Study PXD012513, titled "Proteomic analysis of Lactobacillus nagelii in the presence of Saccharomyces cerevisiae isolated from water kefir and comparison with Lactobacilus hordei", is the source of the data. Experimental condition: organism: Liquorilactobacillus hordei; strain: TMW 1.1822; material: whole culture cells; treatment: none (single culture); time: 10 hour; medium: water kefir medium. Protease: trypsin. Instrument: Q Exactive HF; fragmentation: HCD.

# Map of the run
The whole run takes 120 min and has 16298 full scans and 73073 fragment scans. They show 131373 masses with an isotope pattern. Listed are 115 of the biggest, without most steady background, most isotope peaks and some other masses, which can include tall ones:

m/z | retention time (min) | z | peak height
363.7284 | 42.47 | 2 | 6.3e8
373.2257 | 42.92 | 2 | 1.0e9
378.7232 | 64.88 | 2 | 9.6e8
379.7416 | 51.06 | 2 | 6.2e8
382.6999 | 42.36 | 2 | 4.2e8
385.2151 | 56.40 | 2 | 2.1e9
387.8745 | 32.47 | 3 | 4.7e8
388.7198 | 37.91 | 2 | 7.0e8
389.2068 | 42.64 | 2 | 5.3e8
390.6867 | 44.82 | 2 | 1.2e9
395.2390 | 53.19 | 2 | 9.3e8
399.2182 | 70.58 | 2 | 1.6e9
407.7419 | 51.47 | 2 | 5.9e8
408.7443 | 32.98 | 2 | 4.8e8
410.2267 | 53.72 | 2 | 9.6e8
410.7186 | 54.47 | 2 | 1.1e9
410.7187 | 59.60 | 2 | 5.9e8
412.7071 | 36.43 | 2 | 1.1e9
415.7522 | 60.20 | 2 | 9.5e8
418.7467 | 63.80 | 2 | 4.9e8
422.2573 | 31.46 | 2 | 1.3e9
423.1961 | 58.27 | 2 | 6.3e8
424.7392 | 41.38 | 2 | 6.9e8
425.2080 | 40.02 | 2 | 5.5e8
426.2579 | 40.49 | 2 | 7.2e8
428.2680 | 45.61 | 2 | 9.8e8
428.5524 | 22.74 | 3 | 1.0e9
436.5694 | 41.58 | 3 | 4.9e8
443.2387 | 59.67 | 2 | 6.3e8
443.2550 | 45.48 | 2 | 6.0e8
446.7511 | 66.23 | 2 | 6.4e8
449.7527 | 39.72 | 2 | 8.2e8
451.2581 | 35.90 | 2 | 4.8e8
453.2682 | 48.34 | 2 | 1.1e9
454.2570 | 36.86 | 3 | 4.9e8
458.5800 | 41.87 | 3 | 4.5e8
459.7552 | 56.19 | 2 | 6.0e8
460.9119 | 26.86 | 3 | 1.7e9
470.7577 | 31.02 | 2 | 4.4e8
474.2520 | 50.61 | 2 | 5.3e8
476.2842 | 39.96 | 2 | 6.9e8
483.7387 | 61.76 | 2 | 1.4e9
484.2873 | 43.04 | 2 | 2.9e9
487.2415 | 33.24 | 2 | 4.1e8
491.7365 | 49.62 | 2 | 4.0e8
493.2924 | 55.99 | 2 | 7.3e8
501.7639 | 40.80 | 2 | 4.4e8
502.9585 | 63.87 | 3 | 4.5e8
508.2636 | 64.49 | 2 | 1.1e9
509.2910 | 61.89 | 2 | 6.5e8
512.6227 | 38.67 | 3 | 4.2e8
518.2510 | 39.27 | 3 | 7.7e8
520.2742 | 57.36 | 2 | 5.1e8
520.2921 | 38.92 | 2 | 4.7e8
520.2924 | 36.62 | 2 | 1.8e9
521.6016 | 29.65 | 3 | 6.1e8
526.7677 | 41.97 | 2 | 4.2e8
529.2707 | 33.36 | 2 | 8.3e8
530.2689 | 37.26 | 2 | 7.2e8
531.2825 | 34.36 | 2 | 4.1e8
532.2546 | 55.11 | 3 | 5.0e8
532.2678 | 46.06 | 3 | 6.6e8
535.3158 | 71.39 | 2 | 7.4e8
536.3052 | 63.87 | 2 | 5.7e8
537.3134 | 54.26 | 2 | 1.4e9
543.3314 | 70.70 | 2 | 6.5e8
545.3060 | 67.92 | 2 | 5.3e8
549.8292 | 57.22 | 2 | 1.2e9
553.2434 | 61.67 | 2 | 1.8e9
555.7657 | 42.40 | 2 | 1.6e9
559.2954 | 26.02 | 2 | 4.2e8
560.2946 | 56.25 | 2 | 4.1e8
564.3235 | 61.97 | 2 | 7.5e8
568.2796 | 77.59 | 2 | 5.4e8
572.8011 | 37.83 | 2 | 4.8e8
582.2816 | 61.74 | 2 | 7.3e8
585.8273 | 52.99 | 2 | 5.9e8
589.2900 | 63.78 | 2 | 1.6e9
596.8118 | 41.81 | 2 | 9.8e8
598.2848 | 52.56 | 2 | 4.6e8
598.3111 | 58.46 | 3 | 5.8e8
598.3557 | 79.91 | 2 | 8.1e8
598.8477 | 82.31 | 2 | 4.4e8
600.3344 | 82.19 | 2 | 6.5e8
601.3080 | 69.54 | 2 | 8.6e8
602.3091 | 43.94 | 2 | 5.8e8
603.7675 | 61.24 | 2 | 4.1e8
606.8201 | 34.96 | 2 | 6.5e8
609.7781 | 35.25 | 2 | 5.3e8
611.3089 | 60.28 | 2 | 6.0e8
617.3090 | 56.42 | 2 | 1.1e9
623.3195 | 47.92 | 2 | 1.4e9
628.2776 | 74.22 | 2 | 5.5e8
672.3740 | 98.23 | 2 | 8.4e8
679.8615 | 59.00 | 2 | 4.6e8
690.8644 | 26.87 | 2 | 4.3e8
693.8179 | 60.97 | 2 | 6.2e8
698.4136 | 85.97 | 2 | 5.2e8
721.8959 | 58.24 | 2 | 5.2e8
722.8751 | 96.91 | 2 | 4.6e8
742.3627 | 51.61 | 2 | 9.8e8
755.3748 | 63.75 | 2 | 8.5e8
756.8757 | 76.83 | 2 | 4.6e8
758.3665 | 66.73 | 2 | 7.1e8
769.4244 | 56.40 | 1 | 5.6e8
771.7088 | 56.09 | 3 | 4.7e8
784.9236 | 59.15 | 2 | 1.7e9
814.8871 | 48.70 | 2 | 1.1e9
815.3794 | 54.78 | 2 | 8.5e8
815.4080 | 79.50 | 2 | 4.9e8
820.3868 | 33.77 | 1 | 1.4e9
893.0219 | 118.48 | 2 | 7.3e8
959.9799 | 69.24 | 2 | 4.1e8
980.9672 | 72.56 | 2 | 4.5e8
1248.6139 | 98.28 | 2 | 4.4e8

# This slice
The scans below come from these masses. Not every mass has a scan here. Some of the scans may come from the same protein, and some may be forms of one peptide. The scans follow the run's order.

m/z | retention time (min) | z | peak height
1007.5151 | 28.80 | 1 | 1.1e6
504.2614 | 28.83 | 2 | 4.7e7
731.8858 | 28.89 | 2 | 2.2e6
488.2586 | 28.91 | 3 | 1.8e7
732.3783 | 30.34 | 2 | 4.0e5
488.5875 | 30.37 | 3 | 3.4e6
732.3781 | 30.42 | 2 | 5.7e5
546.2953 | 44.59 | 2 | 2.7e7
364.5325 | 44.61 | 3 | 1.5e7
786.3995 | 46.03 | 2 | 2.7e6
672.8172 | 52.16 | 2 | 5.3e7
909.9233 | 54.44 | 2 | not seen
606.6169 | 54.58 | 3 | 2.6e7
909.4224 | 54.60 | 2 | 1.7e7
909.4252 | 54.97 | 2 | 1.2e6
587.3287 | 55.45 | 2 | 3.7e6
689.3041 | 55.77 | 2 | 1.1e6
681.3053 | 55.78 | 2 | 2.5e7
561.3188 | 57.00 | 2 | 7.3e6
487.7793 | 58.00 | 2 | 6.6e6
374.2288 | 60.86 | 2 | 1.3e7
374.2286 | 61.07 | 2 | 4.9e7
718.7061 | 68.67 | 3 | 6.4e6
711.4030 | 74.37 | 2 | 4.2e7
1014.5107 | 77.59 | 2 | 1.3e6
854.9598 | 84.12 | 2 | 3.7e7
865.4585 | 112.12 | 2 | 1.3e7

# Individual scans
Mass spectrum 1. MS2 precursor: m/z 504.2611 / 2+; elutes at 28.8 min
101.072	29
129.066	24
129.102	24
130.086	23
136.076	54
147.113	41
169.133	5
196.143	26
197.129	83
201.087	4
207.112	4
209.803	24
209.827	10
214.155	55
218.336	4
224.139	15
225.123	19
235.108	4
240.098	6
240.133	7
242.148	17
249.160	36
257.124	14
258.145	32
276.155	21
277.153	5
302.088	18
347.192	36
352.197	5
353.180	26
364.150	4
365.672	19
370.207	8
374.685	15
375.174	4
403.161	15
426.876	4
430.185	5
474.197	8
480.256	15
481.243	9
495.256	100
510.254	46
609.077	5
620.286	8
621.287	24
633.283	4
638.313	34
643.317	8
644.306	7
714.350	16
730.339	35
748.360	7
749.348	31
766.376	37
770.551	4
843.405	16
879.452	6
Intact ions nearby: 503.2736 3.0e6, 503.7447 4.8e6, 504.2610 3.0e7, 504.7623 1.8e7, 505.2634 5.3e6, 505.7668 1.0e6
Rank 1: QIQQYAEK - secure
From: ATP-dependent zinc metalloprotease FtsH (ftsH, A0A3S6QMJ7, Liquorilactobacillus hordei)
Interpreted peaks: 147.113: y1; 276.155: y2; 347.192: y3; 510.254: y4; 638.313: y5; 766.376: y6; 879.452: y7; 242.148: b2; 370.207: b3; 129.102: y1-H2O; 130.086: y1-NH3; 258.145: y2-H2O; 621.287: y5-NH3; 748.360: y6-H2O; 749.348: y6-NH3; 374.685: y6-H2O(2+); 375.174: y6-NH3(2+); 224.139: b2-H2O; 225.123: b2-NH3; 352.197: b3-H2O; 353.180: b3-NH3; 480.256: b4-H2O; 481.243: b4-NH3; 643.317: b5-H2O; 644.306: b5-NH3; 714.350: b6-H2O; 843.405: b7-H2O; 101.072: a1; 214.155: a2; 495.256: parent-H2O(2+); 201.087: int AE; 207.112: int YA-CO; 235.108: int YA; 257.124: int QQ; 364.150: int YAE; 136.076: imm Y

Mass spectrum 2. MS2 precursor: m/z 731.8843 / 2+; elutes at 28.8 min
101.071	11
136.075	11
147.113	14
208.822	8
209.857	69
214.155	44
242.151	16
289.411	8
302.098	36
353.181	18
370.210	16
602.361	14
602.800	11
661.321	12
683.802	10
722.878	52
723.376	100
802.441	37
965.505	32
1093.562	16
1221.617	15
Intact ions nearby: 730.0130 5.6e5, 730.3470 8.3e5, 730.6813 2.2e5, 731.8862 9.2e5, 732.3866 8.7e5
Compared with scan 1, the neutral mass is about 455.25 Da heavier. Recurring here: scan 1's b2, b3 and y1. Moved by the same mass: that scan's y3 to 802.441 (y7 here), y4 to 965.505 (y8 here), y5 to 1093.562 (y9 here), y6 to 1221.617 (y10 here).
Rank 1: QIQQYAEKNNVK - secure
From: ATP-dependent zinc metalloprotease FtsH (ftsH, A0A3S6QMJ7, Liquorilactobacillus hordei)
Interpreted peaks: 147.113: y1; 602.361: y5; 802.441: y7; 965.505: y8; 1093.562: y9; 1221.617: y10; 242.151: b2; 370.210: b3; 661.321: b5; 602.800: y10-NH3(2+); 353.181: b3-NH3; 101.071: a1; 214.155: a2; 722.878: parent-H2O(2+); 723.376: parent-NH3(2+); 136.075: imm Y

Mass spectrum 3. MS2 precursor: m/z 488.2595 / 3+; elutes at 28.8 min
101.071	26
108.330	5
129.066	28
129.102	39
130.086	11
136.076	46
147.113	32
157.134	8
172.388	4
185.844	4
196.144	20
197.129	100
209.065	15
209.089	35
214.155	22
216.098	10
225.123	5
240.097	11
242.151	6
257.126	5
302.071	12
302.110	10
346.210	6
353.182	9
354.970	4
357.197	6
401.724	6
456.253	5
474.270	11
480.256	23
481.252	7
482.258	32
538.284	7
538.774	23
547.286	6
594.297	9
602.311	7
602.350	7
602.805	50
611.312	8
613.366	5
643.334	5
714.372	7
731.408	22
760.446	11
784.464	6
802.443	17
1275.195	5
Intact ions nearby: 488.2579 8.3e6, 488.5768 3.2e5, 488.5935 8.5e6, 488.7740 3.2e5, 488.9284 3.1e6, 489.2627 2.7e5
Same neutral mass as scan 2, at another charge and at about the same time. The peaks in common include scan 2's b2, y1 and y7.
Rank 1: QIQQYAEKNNVK - secure
From: ATP-dependent zinc metalloprotease FtsH (ftsH, A0A3S6QMJ7, Liquorilactobacillus hordei)
Interpreted peaks: 147.113: y1; 474.270: y4; 731.408: y6; 802.443: y7; 401.724: y7(2+); 547.286: y9(2+); 611.312: y10(2+); 242.151: b2; 129.102: y1-H2O; 130.086: y1-NH3; 714.372: y6-NH3; 357.197: y6-H2O(2+); 538.284: y9-H2O(2+); 538.774: y9-NH3(2+); 602.311: y10-H2O(2+); 602.805: y10-NH3(2+); 225.123: b2-NH3; 353.182: b3-NH3; 480.256: b4-H2O; 101.071: a1; 214.155: a2; 482.258: parent-H2O(3+); 257.126: int QQ; 136.076: imm Y

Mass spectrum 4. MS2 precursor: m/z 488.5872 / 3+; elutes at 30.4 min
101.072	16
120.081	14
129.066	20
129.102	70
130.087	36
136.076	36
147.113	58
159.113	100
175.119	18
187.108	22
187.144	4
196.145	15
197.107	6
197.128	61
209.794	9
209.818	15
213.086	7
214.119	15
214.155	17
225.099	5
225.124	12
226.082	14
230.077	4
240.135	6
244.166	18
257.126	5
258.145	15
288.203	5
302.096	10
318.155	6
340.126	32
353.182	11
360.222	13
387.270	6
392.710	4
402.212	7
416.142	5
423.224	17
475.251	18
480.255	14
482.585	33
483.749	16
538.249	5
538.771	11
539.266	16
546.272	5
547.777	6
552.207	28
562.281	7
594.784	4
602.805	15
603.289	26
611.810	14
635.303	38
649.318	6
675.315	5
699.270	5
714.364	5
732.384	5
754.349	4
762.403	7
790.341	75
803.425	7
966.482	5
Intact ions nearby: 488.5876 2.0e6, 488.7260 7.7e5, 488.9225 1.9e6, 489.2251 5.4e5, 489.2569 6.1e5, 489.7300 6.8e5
Compared with scan 3, the neutral mass is about 0.98 Da heavier. Recurring here: that scan's y1. Moved by the same mass, divided by the ion's charge: that scan's y4 to 475.251, y6 to 732.384, y7 to 803.425, y7(2+) to 402.212, y9(2+) to 547.777.
Rank 1: QIQQYAEKN[+0.9840]NVK - probable
From: ATP-dependent zinc metalloprotease FtsH (ftsH, A0A3S6QMJ7, Liquorilactobacillus hordei)
Interpreted peaks: 147.113: y1; 360.222: y3; 475.251: y4; 732.384: y6; 803.425: y7; 402.212: y7(2+); 966.482: y8; 483.749: y8(2+); 547.777: y9(2+); 611.810: y10(2+); 129.102: y1-H2O; 130.087: y1-NH3; 538.771: y9-H2O(2+); 539.266: y9-NH3(2+); 602.805: y10-H2O(2+); 603.289: y10-NH3(2+); 225.124: b2-NH3; 353.182: b3-NH3; 480.255: b4-H2O; 714.364: b6-H2O; 101.072: a1; 214.155: a2; 482.585: parent-H2O(3+); 136.076: imm Y

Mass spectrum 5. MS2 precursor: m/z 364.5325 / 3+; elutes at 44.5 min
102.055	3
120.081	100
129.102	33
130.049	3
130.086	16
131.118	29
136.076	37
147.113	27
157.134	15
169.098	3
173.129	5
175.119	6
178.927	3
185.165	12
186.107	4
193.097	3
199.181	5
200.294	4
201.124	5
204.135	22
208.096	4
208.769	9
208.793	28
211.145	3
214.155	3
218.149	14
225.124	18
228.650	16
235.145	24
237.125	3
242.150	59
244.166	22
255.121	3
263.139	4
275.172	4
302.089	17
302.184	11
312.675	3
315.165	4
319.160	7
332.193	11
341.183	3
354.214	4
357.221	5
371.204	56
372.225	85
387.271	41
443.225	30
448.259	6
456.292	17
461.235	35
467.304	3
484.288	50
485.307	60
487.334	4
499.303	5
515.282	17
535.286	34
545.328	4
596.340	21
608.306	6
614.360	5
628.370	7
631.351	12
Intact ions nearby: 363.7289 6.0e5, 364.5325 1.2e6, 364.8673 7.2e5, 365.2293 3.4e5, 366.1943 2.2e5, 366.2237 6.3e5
Rank 1: VRDLFENAK - secure
From: ATP-dependent zinc metalloprotease FtsH (ftsH, A0A3S6QMJ7, Liquorilactobacillus hordei)
Interpreted peaks: 147.113: y1; 218.149: y2; 332.193: y3; 461.235: y4; 608.306: y5; 371.204: b3; 186.107: b3(2+); 484.288: b4; 631.351: b5; 129.102: y1-H2O; 130.086: y1-NH3; 201.124: y2-NH3; 315.165: y3-NH3; 443.225: y4-H2O; 120.081: b2-NH3(2+); 456.292: a4; 102.055: imm E

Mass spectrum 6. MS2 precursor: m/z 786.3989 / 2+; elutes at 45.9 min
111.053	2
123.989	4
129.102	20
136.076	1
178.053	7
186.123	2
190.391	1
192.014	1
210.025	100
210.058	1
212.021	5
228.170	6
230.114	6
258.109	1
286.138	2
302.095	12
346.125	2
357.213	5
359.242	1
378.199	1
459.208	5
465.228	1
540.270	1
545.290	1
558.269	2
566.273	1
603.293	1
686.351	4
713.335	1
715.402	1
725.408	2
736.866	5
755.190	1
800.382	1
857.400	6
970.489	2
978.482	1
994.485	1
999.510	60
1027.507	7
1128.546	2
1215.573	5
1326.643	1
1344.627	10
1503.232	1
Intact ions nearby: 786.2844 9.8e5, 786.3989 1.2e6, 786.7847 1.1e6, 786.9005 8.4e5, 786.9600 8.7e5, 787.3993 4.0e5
Rank 1: VKESTGLGSFTSGSSK - secure
From: ATP-dependent zinc metalloprotease FtsH (ftsH, A0A3S6QMJ7, Liquorilactobacillus hordei)
Interpreted peaks: 378.199: y4; 465.228: y5; 566.273: y6; 713.335: y7; 800.382: y8; 857.400: y9; 970.489: y10; 1027.507: y11; 1128.546: y12; 1215.573: y13; 1344.627: y14; 736.866: y15(2+); 228.170: b2; 357.213: b3; 545.290: b5; 715.402: b7; 129.102: y1-H2O; 1326.643: y14-H2O

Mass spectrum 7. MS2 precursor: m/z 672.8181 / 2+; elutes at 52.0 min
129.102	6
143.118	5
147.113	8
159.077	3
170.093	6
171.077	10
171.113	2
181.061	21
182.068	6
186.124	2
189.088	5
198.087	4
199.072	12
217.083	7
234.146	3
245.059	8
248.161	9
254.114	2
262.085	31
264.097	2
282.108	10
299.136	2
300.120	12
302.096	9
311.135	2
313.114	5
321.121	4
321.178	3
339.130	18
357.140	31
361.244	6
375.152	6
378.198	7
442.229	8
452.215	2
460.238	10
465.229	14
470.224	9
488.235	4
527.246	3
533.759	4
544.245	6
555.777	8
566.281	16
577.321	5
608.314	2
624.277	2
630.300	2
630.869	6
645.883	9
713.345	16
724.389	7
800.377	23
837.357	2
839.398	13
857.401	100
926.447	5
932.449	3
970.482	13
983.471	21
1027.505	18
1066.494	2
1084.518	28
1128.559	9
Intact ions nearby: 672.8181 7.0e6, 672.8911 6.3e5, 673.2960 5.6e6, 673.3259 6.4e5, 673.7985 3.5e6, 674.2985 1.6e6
Relative to scan 6, this peptide measures about 227.16 Da lighter. Recurring here: scan 6's y5, y6, y7, y8, y9, y10, y11 and y12. Moved by the same mass: that scan's b7 to 488.235 (b5 here).
Rank 1: ESTGLGSFTSGSSK - secure
From: ATP-dependent zinc metalloprotease FtsH (ftsH, A0A3S6QMJ7, Liquorilactobacillus hordei)
Interpreted peaks: 147.113: y1; 234.146: y2; 321.178: y3; 378.198: y4; 465.229: y5; 566.281: y6; 713.345: y7; 800.377: y8; 857.401: y9; 970.482: y10; 1027.505: y11; 1128.559: y12; 217.083: b2; 375.152: b4; 488.235: b5; 129.102: y1-H2O; 839.398: y9-H2O; 555.777: y12-H2O(2+); 199.072: b2-H2O; 300.120: b3-H2O; 357.140: b4-H2O; 470.224: b5-H2O; 527.246: b6-H2O; 189.088: a2; 460.238: a5; 143.118: int GL-CO; 159.077: int TG; 171.113: int GL
Probable second peptide in the scan: NM[+15.9949]TGSDFSEITK (2+), giving 248.161: y2; 262.085: b2; 361.244: y3; 577.321: y5; 724.389: y6; 926.447: y8; 983.471: y9; 1084.518: y10

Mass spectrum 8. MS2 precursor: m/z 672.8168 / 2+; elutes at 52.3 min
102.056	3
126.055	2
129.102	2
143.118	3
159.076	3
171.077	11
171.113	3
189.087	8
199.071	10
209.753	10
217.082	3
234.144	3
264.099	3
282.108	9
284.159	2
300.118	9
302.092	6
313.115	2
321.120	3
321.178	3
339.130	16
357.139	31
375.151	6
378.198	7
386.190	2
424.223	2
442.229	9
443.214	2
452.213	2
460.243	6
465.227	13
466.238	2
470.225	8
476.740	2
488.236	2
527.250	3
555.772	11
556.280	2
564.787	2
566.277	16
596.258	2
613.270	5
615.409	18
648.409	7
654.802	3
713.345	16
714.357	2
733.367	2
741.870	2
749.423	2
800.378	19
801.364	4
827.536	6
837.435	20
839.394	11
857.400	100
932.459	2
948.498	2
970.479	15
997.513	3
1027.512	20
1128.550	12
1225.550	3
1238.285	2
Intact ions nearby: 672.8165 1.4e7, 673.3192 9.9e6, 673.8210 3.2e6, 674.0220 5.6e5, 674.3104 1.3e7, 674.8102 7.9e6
The same precursor as scan 7 and at about the same time. Recurring here: scan 7's y5, y6, y7, y8, y9, y10, y11 and y12.
Rank 1: ESTGLGSFTSGSSK - secure
From: ATP-dependent zinc metalloprotease FtsH (ftsH, A0A3S6QMJ7, Liquorilactobacillus hordei)
Interpreted peaks: 234.144: y2; 321.178: y3; 378.198: y4; 465.227: y5; 566.277: y6; 713.345: y7; 800.378: y8; 857.400: y9; 970.479: y10; 1027.512: y11; 1128.550: y12; 564.787: y12(2+); 217.082: b2; 375.151: b4; 488.236: b5; 129.102: y1-H2O; 839.394: y9-H2O; 476.740: y10-H2O(2+); 555.772: y12-H2O(2+); 199.071: b2-H2O; 300.118: b3-H2O; 357.139: b4-H2O; 470.225: b5-H2O; 527.250: b6-H2O; 102.056: a1; 189.087: a2; 460.243: a5; 143.118: int GL-CO; 159.076: int TG; 171.113: int GL

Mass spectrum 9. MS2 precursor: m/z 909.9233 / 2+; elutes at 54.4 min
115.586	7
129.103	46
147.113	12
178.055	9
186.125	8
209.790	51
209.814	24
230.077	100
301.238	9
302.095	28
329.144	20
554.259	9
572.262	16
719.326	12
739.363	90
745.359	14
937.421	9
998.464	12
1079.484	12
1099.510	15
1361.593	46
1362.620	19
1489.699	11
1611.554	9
Rank 1: DNVKDFTMQPSGSTYK isolated at M+1 - secure
From: ATP-dependent zinc metalloprotease FtsH (ftsH, A0A3S6QMJ7, Liquorilactobacillus hordei)
Interpreted peaks: 147.113: y1; 739.363: y7; 998.464: y9; 1099.510: y10; 1361.593: y12; 1489.699: y13; 745.359: y13(2+); 230.077: b2; 329.144: b3; 572.262: b5; 719.326: b6; 1079.484: b9; 129.103: y1-H2O; 554.259: b5-H2O

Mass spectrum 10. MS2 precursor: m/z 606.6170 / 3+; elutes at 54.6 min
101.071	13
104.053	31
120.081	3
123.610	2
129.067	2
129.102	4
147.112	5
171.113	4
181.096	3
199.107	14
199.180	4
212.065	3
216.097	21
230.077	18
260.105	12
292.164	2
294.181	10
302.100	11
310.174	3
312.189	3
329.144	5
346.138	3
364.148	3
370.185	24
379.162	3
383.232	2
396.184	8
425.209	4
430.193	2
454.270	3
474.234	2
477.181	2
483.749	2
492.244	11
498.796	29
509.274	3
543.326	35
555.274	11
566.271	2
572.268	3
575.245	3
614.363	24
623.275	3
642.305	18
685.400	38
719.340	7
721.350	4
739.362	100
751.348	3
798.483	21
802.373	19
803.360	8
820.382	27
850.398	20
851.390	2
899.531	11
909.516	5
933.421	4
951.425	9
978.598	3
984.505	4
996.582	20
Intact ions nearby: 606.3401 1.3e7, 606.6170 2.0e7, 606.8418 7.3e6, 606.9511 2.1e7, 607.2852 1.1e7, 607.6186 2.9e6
Rank 1: DNVKDFTMQPSGSTYK - secure
From: ATP-dependent zinc metalloprotease FtsH (ftsH, A0A3S6QMJ7, Liquorilactobacillus hordei)
Interpreted peaks: 147.112: y1; 310.174: y2; 555.274: y5; 642.305: y6; 739.362: y7; 370.185: y7(2+); 230.077: b2; 329.144: b3; 572.268: b5; 719.340: b6; 820.382: b7; 951.425: b8; 129.102: y1-H2O; 292.164: y2-H2O; 721.350: y7-H2O; 850.398: y8-NH3; 425.209: y8-H2O(2+); 212.065: b2-H2O; 802.373: b7-H2O; 803.360: b7-NH3; 933.421: b8-H2O; 623.275: b11-H2O(2+); 260.105: int MQ; 346.138: int DFT-H2O; 364.148: int DFT; 430.193: int PSGST; 492.244: int KDFT; 101.071: imm Q; 104.053: imm M; 120.081: imm F
Probable second peptide in the scan: TNPTLAAPGTIR (2+), giving 216.097: b2; 543.326: y5; 614.363: y6; 685.400: y7; 798.483: y8; 899.531: y9; 996.582: y10

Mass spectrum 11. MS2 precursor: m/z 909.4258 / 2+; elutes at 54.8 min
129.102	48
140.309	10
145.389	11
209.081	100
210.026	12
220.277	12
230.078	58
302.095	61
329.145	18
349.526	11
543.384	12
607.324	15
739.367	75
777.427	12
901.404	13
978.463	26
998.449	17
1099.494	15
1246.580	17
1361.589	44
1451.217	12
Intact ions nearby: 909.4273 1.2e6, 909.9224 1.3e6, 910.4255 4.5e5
The same neutral mass as scan 10, at another charge and at about the same time. Shared peaks include scan 10's b2, b3 and y7.
Rank 1: DNVKDFTMQPSGSTYK - probable
From: ATP-dependent zinc metalloprotease FtsH (ftsH, A0A3S6QMJ7, Liquorilactobacillus hordei)
Interpreted peaks: 739.367: y7; 998.449: y9; 1099.494: y10; 1246.580: y11; 1361.589: y12; 230.078: b2; 329.145: b3; 129.102: y1-H2O

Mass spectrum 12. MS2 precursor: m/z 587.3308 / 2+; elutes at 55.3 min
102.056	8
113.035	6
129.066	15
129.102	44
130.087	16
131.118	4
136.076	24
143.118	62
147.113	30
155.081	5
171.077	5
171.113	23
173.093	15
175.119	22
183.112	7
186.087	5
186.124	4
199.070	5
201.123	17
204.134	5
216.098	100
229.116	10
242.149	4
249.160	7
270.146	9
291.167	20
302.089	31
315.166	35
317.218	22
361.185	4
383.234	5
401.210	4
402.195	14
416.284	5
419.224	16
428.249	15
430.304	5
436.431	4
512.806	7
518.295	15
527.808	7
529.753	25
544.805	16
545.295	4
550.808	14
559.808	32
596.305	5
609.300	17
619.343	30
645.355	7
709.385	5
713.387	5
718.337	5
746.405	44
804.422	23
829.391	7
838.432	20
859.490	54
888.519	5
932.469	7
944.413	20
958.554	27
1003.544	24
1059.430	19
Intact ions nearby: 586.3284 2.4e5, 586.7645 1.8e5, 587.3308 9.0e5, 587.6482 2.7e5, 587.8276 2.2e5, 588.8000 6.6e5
Rank 1: TNVLTNDVAVK - probable
From: ATP-dependent zinc metalloprotease FtsH (ftsH, A0A3S6QMJ7, Liquorilactobacillus hordei)
Interpreted peaks: 147.113: y1; 317.218: y3; 416.284: y4; 645.355: y6; 746.405: y7; 859.490: y8; 958.554: y9; 216.098: b2; 315.166: b3; 428.249: b4; 129.102: y1-H2O; 130.087: y1-NH3; 199.070: b2-NH3

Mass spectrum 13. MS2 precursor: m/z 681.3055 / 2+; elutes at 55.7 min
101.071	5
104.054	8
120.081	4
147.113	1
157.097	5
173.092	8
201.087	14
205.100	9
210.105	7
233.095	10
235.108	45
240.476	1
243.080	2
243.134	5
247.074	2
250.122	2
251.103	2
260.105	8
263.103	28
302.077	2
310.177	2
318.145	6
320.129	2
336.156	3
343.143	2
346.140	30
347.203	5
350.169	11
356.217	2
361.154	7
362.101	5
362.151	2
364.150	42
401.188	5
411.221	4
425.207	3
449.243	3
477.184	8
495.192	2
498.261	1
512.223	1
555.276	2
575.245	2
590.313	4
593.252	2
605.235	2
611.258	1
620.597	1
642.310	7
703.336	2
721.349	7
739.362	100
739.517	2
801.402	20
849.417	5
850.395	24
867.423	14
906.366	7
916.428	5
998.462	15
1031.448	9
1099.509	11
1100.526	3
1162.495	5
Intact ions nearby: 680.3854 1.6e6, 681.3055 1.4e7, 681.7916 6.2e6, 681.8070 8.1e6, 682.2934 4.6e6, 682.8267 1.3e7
Against scan 10, this peptide measures about 456.23 Da lighter. Shared peaks include that scan's y1, y2, y5, y6 and y7. Moved by the same mass: scan 10's b6 to 263.103 (b2 here), b7 to 364.150 (b3 here), b8 to 495.192 (b4 here).
Rank 1: DFTMQPSGSTYK - secure
From: ATP-dependent zinc metalloprotease FtsH (ftsH, A0A3S6QMJ7, Liquorilactobacillus hordei)
Interpreted peaks: 147.113: y1; 310.177: y2; 411.221: y3; 498.261: y4; 555.276: y5; 642.310: y6; 739.362: y7; 867.423: y8; 998.462: y9; 1099.509: y10; 263.103: b2; 364.150: b3; 495.192: b4; 721.349: y7-H2O; 849.417: y8-H2O; 850.395: y8-NH3; 425.207: y8-H2O(2+); 346.140: b3-H2O; 477.184: b4-H2O; 605.235: b5-H2O; 235.108: a2; 336.156: a3; 205.100: int TM-CO; 233.095: int TM; 260.105: int MQ; 343.143: int TMQ-H2O; 361.154: int TMQ; 101.071: imm Q; 104.054: imm M; 120.081: imm F

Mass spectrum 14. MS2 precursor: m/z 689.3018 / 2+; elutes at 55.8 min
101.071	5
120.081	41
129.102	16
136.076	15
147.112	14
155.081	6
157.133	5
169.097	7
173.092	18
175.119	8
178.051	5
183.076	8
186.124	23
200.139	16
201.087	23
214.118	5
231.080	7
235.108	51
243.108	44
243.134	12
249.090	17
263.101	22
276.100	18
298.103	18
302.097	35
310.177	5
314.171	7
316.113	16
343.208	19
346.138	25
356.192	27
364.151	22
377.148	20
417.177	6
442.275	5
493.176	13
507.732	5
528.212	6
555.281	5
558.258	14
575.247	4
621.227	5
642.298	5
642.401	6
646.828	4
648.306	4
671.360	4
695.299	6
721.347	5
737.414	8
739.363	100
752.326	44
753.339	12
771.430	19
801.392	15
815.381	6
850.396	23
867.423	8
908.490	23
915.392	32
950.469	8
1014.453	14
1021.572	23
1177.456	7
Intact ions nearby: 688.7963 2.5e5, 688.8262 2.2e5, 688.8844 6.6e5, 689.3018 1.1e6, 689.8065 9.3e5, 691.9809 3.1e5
Relative to scan 13, the neutral mass is about 15.99 Da heavier. Recurring here: that scan's b2, b3, y1, y2, y5, y6, y7 and y8. Moved by the same mass: scan 13's y9 to 1014.453.
Rank 1: DFTM[+15.9949]QPSGSTYK - secure
From: ATP-dependent zinc metalloprotease FtsH (ftsH, A0A3S6QMJ7, Liquorilactobacillus hordei)
Interpreted peaks: 147.112: y1; 310.177: y2; 555.281: y5; 642.298: y6; 739.363: y7; 867.423: y8; 1014.453: y9; 507.732: y9(2+); 558.258: y10(2+); 263.101: b2; 364.151: b3; 129.102: y1-H2O; 721.347: y7-H2O; 850.396: y8-NH3; 346.138: b3-H2O; 493.176: b4-H2O; 575.247: b5-CH4SO; 621.227: b5-H2O; 235.108: a2; 377.148: int TM[+15.9949]Q; 101.071: imm Q; 120.081: imm F; 136.076: imm Y
Probable second peptide in the scan: NQILHESIVPAR (2+), giving 175.119: y1; 243.108: b2; 343.208: y3; 356.192: b3; 442.275: y4; 908.490: y8

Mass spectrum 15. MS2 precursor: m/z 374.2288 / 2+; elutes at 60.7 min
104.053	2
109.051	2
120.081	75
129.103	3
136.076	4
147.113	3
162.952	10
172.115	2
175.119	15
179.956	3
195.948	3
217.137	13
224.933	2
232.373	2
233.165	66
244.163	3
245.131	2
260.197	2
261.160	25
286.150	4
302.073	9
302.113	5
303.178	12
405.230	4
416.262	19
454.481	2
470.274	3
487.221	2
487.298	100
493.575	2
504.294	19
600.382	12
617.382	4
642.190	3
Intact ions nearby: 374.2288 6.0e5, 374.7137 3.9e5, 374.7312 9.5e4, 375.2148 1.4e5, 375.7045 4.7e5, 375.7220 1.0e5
Rank 1: FLALGAR - secure
From: ATP-dependent zinc metalloprotease FtsH (ftsH, A0A3S6QMJ7, Liquorilactobacillus hordei)
Interpreted peaks: 175.119: y1; 303.178: y3; 416.262: y4; 487.298: y5; 600.382: y6; 261.160: b2; 286.150: y3-NH3; 470.274: y5-NH3; 233.165: a2; 120.081: imm F

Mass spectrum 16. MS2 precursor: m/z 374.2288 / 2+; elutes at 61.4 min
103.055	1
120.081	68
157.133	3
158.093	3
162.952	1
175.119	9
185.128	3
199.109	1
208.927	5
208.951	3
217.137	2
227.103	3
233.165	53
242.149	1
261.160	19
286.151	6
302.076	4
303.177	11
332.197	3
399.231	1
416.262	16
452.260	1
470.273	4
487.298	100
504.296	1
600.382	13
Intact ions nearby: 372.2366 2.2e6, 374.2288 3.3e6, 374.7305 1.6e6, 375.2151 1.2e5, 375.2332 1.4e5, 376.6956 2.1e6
Same precursor as scan 15. Recurring here: that scan's b2, y1, y3, y4, y5 and y6.
Rank 1: FLALGAR - secure
From: ATP-dependent zinc metalloprotease FtsH (ftsH, A0A3S6QMJ7, Liquorilactobacillus hordei)
Interpreted peaks: 175.119: y1; 303.177: y3; 416.262: y4; 487.298: y5; 600.382: y6; 261.160: b2; 332.197: b3; 158.093: y1-NH3; 286.151: y3-NH3; 399.231: y4-NH3; 470.273: y5-NH3; 233.165: a2; 157.133: int LA-CO; 185.128: int LA; 242.149: int ALG; 120.081: imm F

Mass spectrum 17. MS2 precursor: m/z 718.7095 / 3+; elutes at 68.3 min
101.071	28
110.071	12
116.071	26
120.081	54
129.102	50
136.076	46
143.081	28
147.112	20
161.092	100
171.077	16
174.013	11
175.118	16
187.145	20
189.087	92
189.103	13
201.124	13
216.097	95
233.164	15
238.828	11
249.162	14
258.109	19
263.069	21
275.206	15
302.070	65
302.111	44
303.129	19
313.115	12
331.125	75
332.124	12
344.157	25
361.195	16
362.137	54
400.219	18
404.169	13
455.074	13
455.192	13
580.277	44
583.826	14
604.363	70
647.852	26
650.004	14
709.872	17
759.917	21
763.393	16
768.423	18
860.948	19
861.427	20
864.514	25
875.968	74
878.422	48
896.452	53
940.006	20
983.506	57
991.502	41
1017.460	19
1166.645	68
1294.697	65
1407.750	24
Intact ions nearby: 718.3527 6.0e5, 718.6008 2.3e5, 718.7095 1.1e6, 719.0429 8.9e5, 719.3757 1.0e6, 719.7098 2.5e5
Rank 1: TSSQSQQIQSSQFISELKK - probable
From: ATP-dependent zinc metalloprotease FtsH (ftsH, A0A3S6QMJ7, Liquorilactobacillus hordei)
Interpreted peaks: 147.112: y1; 275.206: y2; 604.363: y5; 864.514: y7; 1166.645: y10; 583.826: y10(2+); 1294.697: y11; 647.852: y11(2+); 768.423: y13(2+); 875.968: y15(2+); 940.006: y16(2+); 983.506: y17(2+); 189.087: b2; 129.102: y1-H2O; 759.917: y13-NH3(2+); 171.077: b2-H2O; 258.109: b3-H2O; 161.092: a2; 201.124: int IS; 303.129: int SSQ; 344.157: int QSQ; 101.071: imm Q; 120.081: imm F
Probable second peptide in the scan: TNDIIDSASLTER (2+), giving 175.118: y1; 216.097: b2; 331.125: b3; 763.393: y7; 878.422: y8; 991.502: y9

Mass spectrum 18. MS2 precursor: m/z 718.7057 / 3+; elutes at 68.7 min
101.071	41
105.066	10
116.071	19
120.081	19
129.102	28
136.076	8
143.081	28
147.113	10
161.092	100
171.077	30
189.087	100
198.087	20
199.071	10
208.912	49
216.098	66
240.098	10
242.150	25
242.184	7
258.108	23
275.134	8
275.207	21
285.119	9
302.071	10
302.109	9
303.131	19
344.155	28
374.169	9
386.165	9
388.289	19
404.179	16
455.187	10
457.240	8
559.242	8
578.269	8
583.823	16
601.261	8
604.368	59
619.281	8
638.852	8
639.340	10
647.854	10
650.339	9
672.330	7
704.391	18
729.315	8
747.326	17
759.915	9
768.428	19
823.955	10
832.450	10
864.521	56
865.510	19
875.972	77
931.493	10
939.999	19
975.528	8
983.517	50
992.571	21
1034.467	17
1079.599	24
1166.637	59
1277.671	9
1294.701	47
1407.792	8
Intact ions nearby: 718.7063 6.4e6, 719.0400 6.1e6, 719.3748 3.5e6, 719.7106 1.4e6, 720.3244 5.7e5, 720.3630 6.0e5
Same precursor as scan 17 and at about the same time. Recurring here: scan 17's y10, y10(2+), y11, y11(2+), y13(2+), y15(2+), y16(2+) and y17(2+).
Rank 1: TSSQSQQIQSSQFISELKK - secure
From: ATP-dependent zinc metalloprotease FtsH (ftsH, A0A3S6QMJ7, Liquorilactobacillus hordei)
Interpreted peaks: 147.113: y1; 275.207: y2; 388.289: y3; 604.368: y5; 864.521: y7; 992.571: y8; 1079.599: y9; 1166.637: y10; 583.823: y10(2+); 1294.701: y11; 647.854: y11(2+); 1407.792: y12; 704.391: y12(2+); 768.428: y13(2+); 832.450: y14(2+); 875.972: y15(2+); 939.999: y16(2+); 983.517: y17(2+); 189.087: b2; 404.179: b4; 747.326: b7; 129.102: y1-H2O; 1277.671: y11-NH3; 638.852: y11-H2O(2+); 639.340: y11-NH3(2+); 759.915: y13-NH3(2+); 823.955: y14-NH3(2+); 931.493: y16-NH3(2+); 171.077: b2-H2O; 258.108: b3-H2O; 386.165: b4-H2O; 601.261: b6-H2O; 729.315: b7-H2O; 161.092: a2; 198.087: int SQ-H2O; 216.098: int SQ; 242.150: int QI; 242.184: int LK; 285.119: int SSQ-H2O; 303.131: int SSQ; 344.155: int QSQ; 457.240: int SQQI; 101.071: imm Q; 120.081: imm F

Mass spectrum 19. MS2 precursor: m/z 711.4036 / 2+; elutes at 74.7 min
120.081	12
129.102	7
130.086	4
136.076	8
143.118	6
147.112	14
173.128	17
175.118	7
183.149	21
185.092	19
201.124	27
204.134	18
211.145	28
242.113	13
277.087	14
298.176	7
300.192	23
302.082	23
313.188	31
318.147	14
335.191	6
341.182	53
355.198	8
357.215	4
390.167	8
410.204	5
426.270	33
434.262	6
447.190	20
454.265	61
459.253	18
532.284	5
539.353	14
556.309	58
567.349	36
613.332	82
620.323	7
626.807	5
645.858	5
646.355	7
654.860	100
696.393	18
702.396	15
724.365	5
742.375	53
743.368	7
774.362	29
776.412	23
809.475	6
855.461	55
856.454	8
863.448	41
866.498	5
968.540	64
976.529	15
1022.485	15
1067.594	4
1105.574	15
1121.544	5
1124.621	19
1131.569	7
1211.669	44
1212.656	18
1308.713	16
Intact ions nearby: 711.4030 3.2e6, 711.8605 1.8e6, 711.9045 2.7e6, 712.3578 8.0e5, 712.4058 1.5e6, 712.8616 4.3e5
Rank 1: IPSGVLLEGPPGTGK - secure
From: ATP-dependent zinc metalloprotease FtsH (ftsH, A0A3S6QMJ7, Liquorilactobacillus hordei)
Interpreted peaks: 147.112: y1; 204.134: y2; 459.253: y5; 556.309: y6; 613.332: y7; 742.375: y8; 855.461: y9; 968.540: y10; 1124.621: y12; 1211.669: y13; 1308.713: y14; 654.860: y14(2+); 211.145: b2; 298.176: b3; 355.198: b4; 454.265: b5; 567.349: b6; 809.475: b8; 866.498: b9; 129.102: y1-H2O; 130.086: y1-NH3; 724.365: y8-H2O; 645.858: y14-H2O(2+); 646.355: y14-NH3(2+); 183.149: a2; 426.270: a5; 539.353: a6; 702.396: parent-H2O(2+); 185.092: int PS; 242.113: int PSG; 341.182: int PSGV; 357.215: int SGVL; 410.204: int PPGTG
Probable second peptide in the scan: AVM[+15.9949]ELSGVADVTSK (2+), giving 318.147: b3; 335.191: y3; 434.262: y4; 447.190: b4; 620.323: y6; 776.412: y8; 863.448: y9; 976.529: y10; 1105.574: y11

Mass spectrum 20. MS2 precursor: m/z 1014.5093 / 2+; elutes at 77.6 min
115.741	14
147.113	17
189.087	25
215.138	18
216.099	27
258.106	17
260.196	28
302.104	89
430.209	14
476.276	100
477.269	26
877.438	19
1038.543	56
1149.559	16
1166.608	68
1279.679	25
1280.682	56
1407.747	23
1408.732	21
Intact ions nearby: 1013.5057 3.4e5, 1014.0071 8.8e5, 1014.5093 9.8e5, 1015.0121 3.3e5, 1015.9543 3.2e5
Rank 1: TSSQSQQIQSSQFISELK isolated at M+2 - probable
From: ATP-dependent zinc metalloprotease FtsH (ftsH, A0A3S6QMJ7, Liquorilactobacillus hordei)
Interpreted peaks: 147.113: y1; 260.196: y2; 476.276: y4; 1038.543: y9; 1166.608: y10; 1279.679: y11; 1407.747: y12; 189.087: b2; 1149.559: y10-NH3; 258.106: b3-H2O; 216.099: int SQ; 1280.682: y11 isotope

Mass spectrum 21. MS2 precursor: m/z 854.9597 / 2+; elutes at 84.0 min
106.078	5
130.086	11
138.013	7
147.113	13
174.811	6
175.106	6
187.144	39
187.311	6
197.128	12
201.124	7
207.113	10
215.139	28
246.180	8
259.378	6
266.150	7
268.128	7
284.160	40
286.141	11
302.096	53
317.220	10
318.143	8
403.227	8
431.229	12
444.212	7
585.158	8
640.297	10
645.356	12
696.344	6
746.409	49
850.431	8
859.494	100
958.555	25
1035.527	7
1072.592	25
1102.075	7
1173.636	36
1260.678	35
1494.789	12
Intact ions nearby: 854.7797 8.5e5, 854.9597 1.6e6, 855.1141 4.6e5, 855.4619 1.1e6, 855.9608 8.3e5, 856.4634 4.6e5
Against scan 12, the neutral mass is about 535.26 Da heavier. The peaks in common include that scan's y1, y3, y6, y7, y8 and y9. Shifted by that mass: that scan's b3 to 850.431 (b8 here).
Rank 1: ITSFSTNVLTNDVAVK - secure
From: ATP-dependent zinc metalloprotease FtsH (ftsH, A0A3S6QMJ7, Liquorilactobacillus hordei)
Interpreted peaks: 147.113: y1; 246.180: y2; 317.220: y3; 645.356: y6; 746.409: y7; 859.494: y8; 958.555: y9; 1072.592: y10; 1173.636: y11; 1260.678: y12; 1494.789: y14; 215.139: b2; 850.431: b8; 130.086: y1-NH3; 197.128: b2-H2O; 284.160: b3-H2O; 431.229: b4-H2O; 187.144: a2; 286.141: int DVA; 444.212: int LTND

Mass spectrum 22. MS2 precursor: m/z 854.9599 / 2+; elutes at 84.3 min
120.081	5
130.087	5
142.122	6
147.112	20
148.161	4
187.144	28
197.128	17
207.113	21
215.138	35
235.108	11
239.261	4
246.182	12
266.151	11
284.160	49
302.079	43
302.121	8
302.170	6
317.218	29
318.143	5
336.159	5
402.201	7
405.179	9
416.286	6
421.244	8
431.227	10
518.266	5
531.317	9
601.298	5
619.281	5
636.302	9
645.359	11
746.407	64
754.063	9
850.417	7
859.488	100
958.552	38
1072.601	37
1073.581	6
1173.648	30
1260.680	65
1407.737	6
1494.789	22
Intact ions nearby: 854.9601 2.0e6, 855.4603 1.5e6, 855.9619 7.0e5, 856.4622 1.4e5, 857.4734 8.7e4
The same precursor as scan 21 and at about the same time. The peaks in common include scan 21's y6, y7, y8, y9, y10, y11, y12 and y14.
Rank 1: ITSFSTNVLTNDVAVK - secure
From: ATP-dependent zinc metalloprotease FtsH (ftsH, A0A3S6QMJ7, Liquorilactobacillus hordei)
Interpreted peaks: 147.112: y1; 246.182: y2; 317.218: y3; 416.286: y4; 531.317: y5; 645.359: y6; 746.407: y7; 859.488: y8; 958.552: y9; 1072.601: y10; 1173.648: y11; 1260.680: y12; 1407.737: y13; 1494.789: y14; 215.138: b2; 302.170: b3; 850.417: b8; 130.087: y1-NH3; 421.244: y8-H2O(2+); 197.128: b2-H2O; 284.160: b3-H2O; 431.227: b4-H2O; 518.266: b5-H2O; 187.144: a2; 207.113: int SF-CO; 235.108: int SF; 402.201: int STNV; 120.081: imm F

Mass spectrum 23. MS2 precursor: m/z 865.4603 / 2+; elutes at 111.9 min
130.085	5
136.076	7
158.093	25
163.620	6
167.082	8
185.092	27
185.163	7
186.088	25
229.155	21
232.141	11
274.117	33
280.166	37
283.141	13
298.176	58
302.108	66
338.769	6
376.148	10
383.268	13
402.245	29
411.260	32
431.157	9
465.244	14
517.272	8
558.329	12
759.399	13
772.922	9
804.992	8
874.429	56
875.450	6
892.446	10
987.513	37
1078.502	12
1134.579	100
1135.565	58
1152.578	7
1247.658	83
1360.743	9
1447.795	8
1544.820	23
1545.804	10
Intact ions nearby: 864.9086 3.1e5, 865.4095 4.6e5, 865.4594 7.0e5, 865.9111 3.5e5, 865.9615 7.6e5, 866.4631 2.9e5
Rank 1: NAPSIIFIDEIDAVGR - secure
From: ATP-dependent zinc metalloprotease FtsH (ftsH, A0A3S6QMJ7, Liquorilactobacillus hordei)
Interpreted peaks: 232.141: y2; 402.245: y4; 517.272: y5; 759.399: y7; 874.429: y8; 987.513: y9; 1134.579: y10; 1247.658: y11; 1360.743: y12; 1447.795: y13; 1544.820: y14; 772.922: y14(2+); 186.088: b2; 283.141: b3; 465.244: b5-H2O; 158.093: a2; 167.082: int PS-H2O; 185.092: int PS; 280.166: int PSI-H2O; 298.176: int PSI; 411.260: int PSII; 558.329: int PSIIF

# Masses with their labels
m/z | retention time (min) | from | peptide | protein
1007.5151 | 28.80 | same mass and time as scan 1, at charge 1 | QIQQYAEK | ftsH
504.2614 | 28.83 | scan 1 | QIQQYAEK | ftsH
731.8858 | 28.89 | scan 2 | QIQQYAEKNNVK | ftsH
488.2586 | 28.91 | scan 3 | QIQQYAEKNNVK | ftsH
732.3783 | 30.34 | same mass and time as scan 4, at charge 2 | QIQQYAEKN[+0.9840]NVK | ftsH
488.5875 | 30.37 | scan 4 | QIQQYAEKN[+0.9840]NVK | ftsH
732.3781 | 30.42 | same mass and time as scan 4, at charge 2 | QIQQYAEKN[+0.9840]NVK | ftsH
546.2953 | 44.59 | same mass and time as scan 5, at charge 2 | VRDLFENAK | ftsH
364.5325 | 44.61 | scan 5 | VRDLFENAK | ftsH
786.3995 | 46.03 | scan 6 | VKESTGLGSFTSGSSK | ftsH
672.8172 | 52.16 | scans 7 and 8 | ESTGLGSFTSGSSK | ftsH
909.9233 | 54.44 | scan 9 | DNVKDFTMQPSGSTYK isolated at M+1 | ftsH
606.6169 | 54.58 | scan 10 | DNVKDFTMQPSGSTYK | ftsH
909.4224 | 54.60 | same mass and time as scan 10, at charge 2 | DNVKDFTMQPSGSTYK | ftsH
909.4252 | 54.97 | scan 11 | DNVKDFTMQPSGSTYK | ftsH
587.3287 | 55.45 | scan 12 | TNVLTNDVAVK | ftsH
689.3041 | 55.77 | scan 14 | DFTM[+15.9949]QPSGSTYK | ftsH
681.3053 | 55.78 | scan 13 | DFTMQPSGSTYK | ftsH
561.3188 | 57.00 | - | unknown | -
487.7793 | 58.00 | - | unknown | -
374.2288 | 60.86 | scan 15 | FLALGAR | ftsH
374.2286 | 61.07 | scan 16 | FLALGAR | ftsH
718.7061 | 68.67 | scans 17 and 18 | TSSQSQQIQSSQFISELKK | ftsH
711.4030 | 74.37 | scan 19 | IPSGVLLEGPPGTGK | ftsH
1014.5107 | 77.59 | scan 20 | TSSQSQQIQSSQFISELK isolated at M+2 | ftsH
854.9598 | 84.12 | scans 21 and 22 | ITSFSTNVLTNDVAVK | ftsH
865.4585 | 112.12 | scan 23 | NAPSIIFIDEIDAVGR | ftsH

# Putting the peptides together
- Scans 1, 2, 3, 4, 5, 6, 7, 8, 9, 10, 11, 12, 13, 14, 15, 16, 17, 18, 19, 20, 21, 22 and 23: 14 peptides of ATP-dependent zinc metalloprotease FtsH (ftsH, A0A3S6QMJ7, Liquorilactobacillus hordei). These scans cover residues 34-68, 79-122, 213-234, 269-277 and 279-294 of its 685 residues.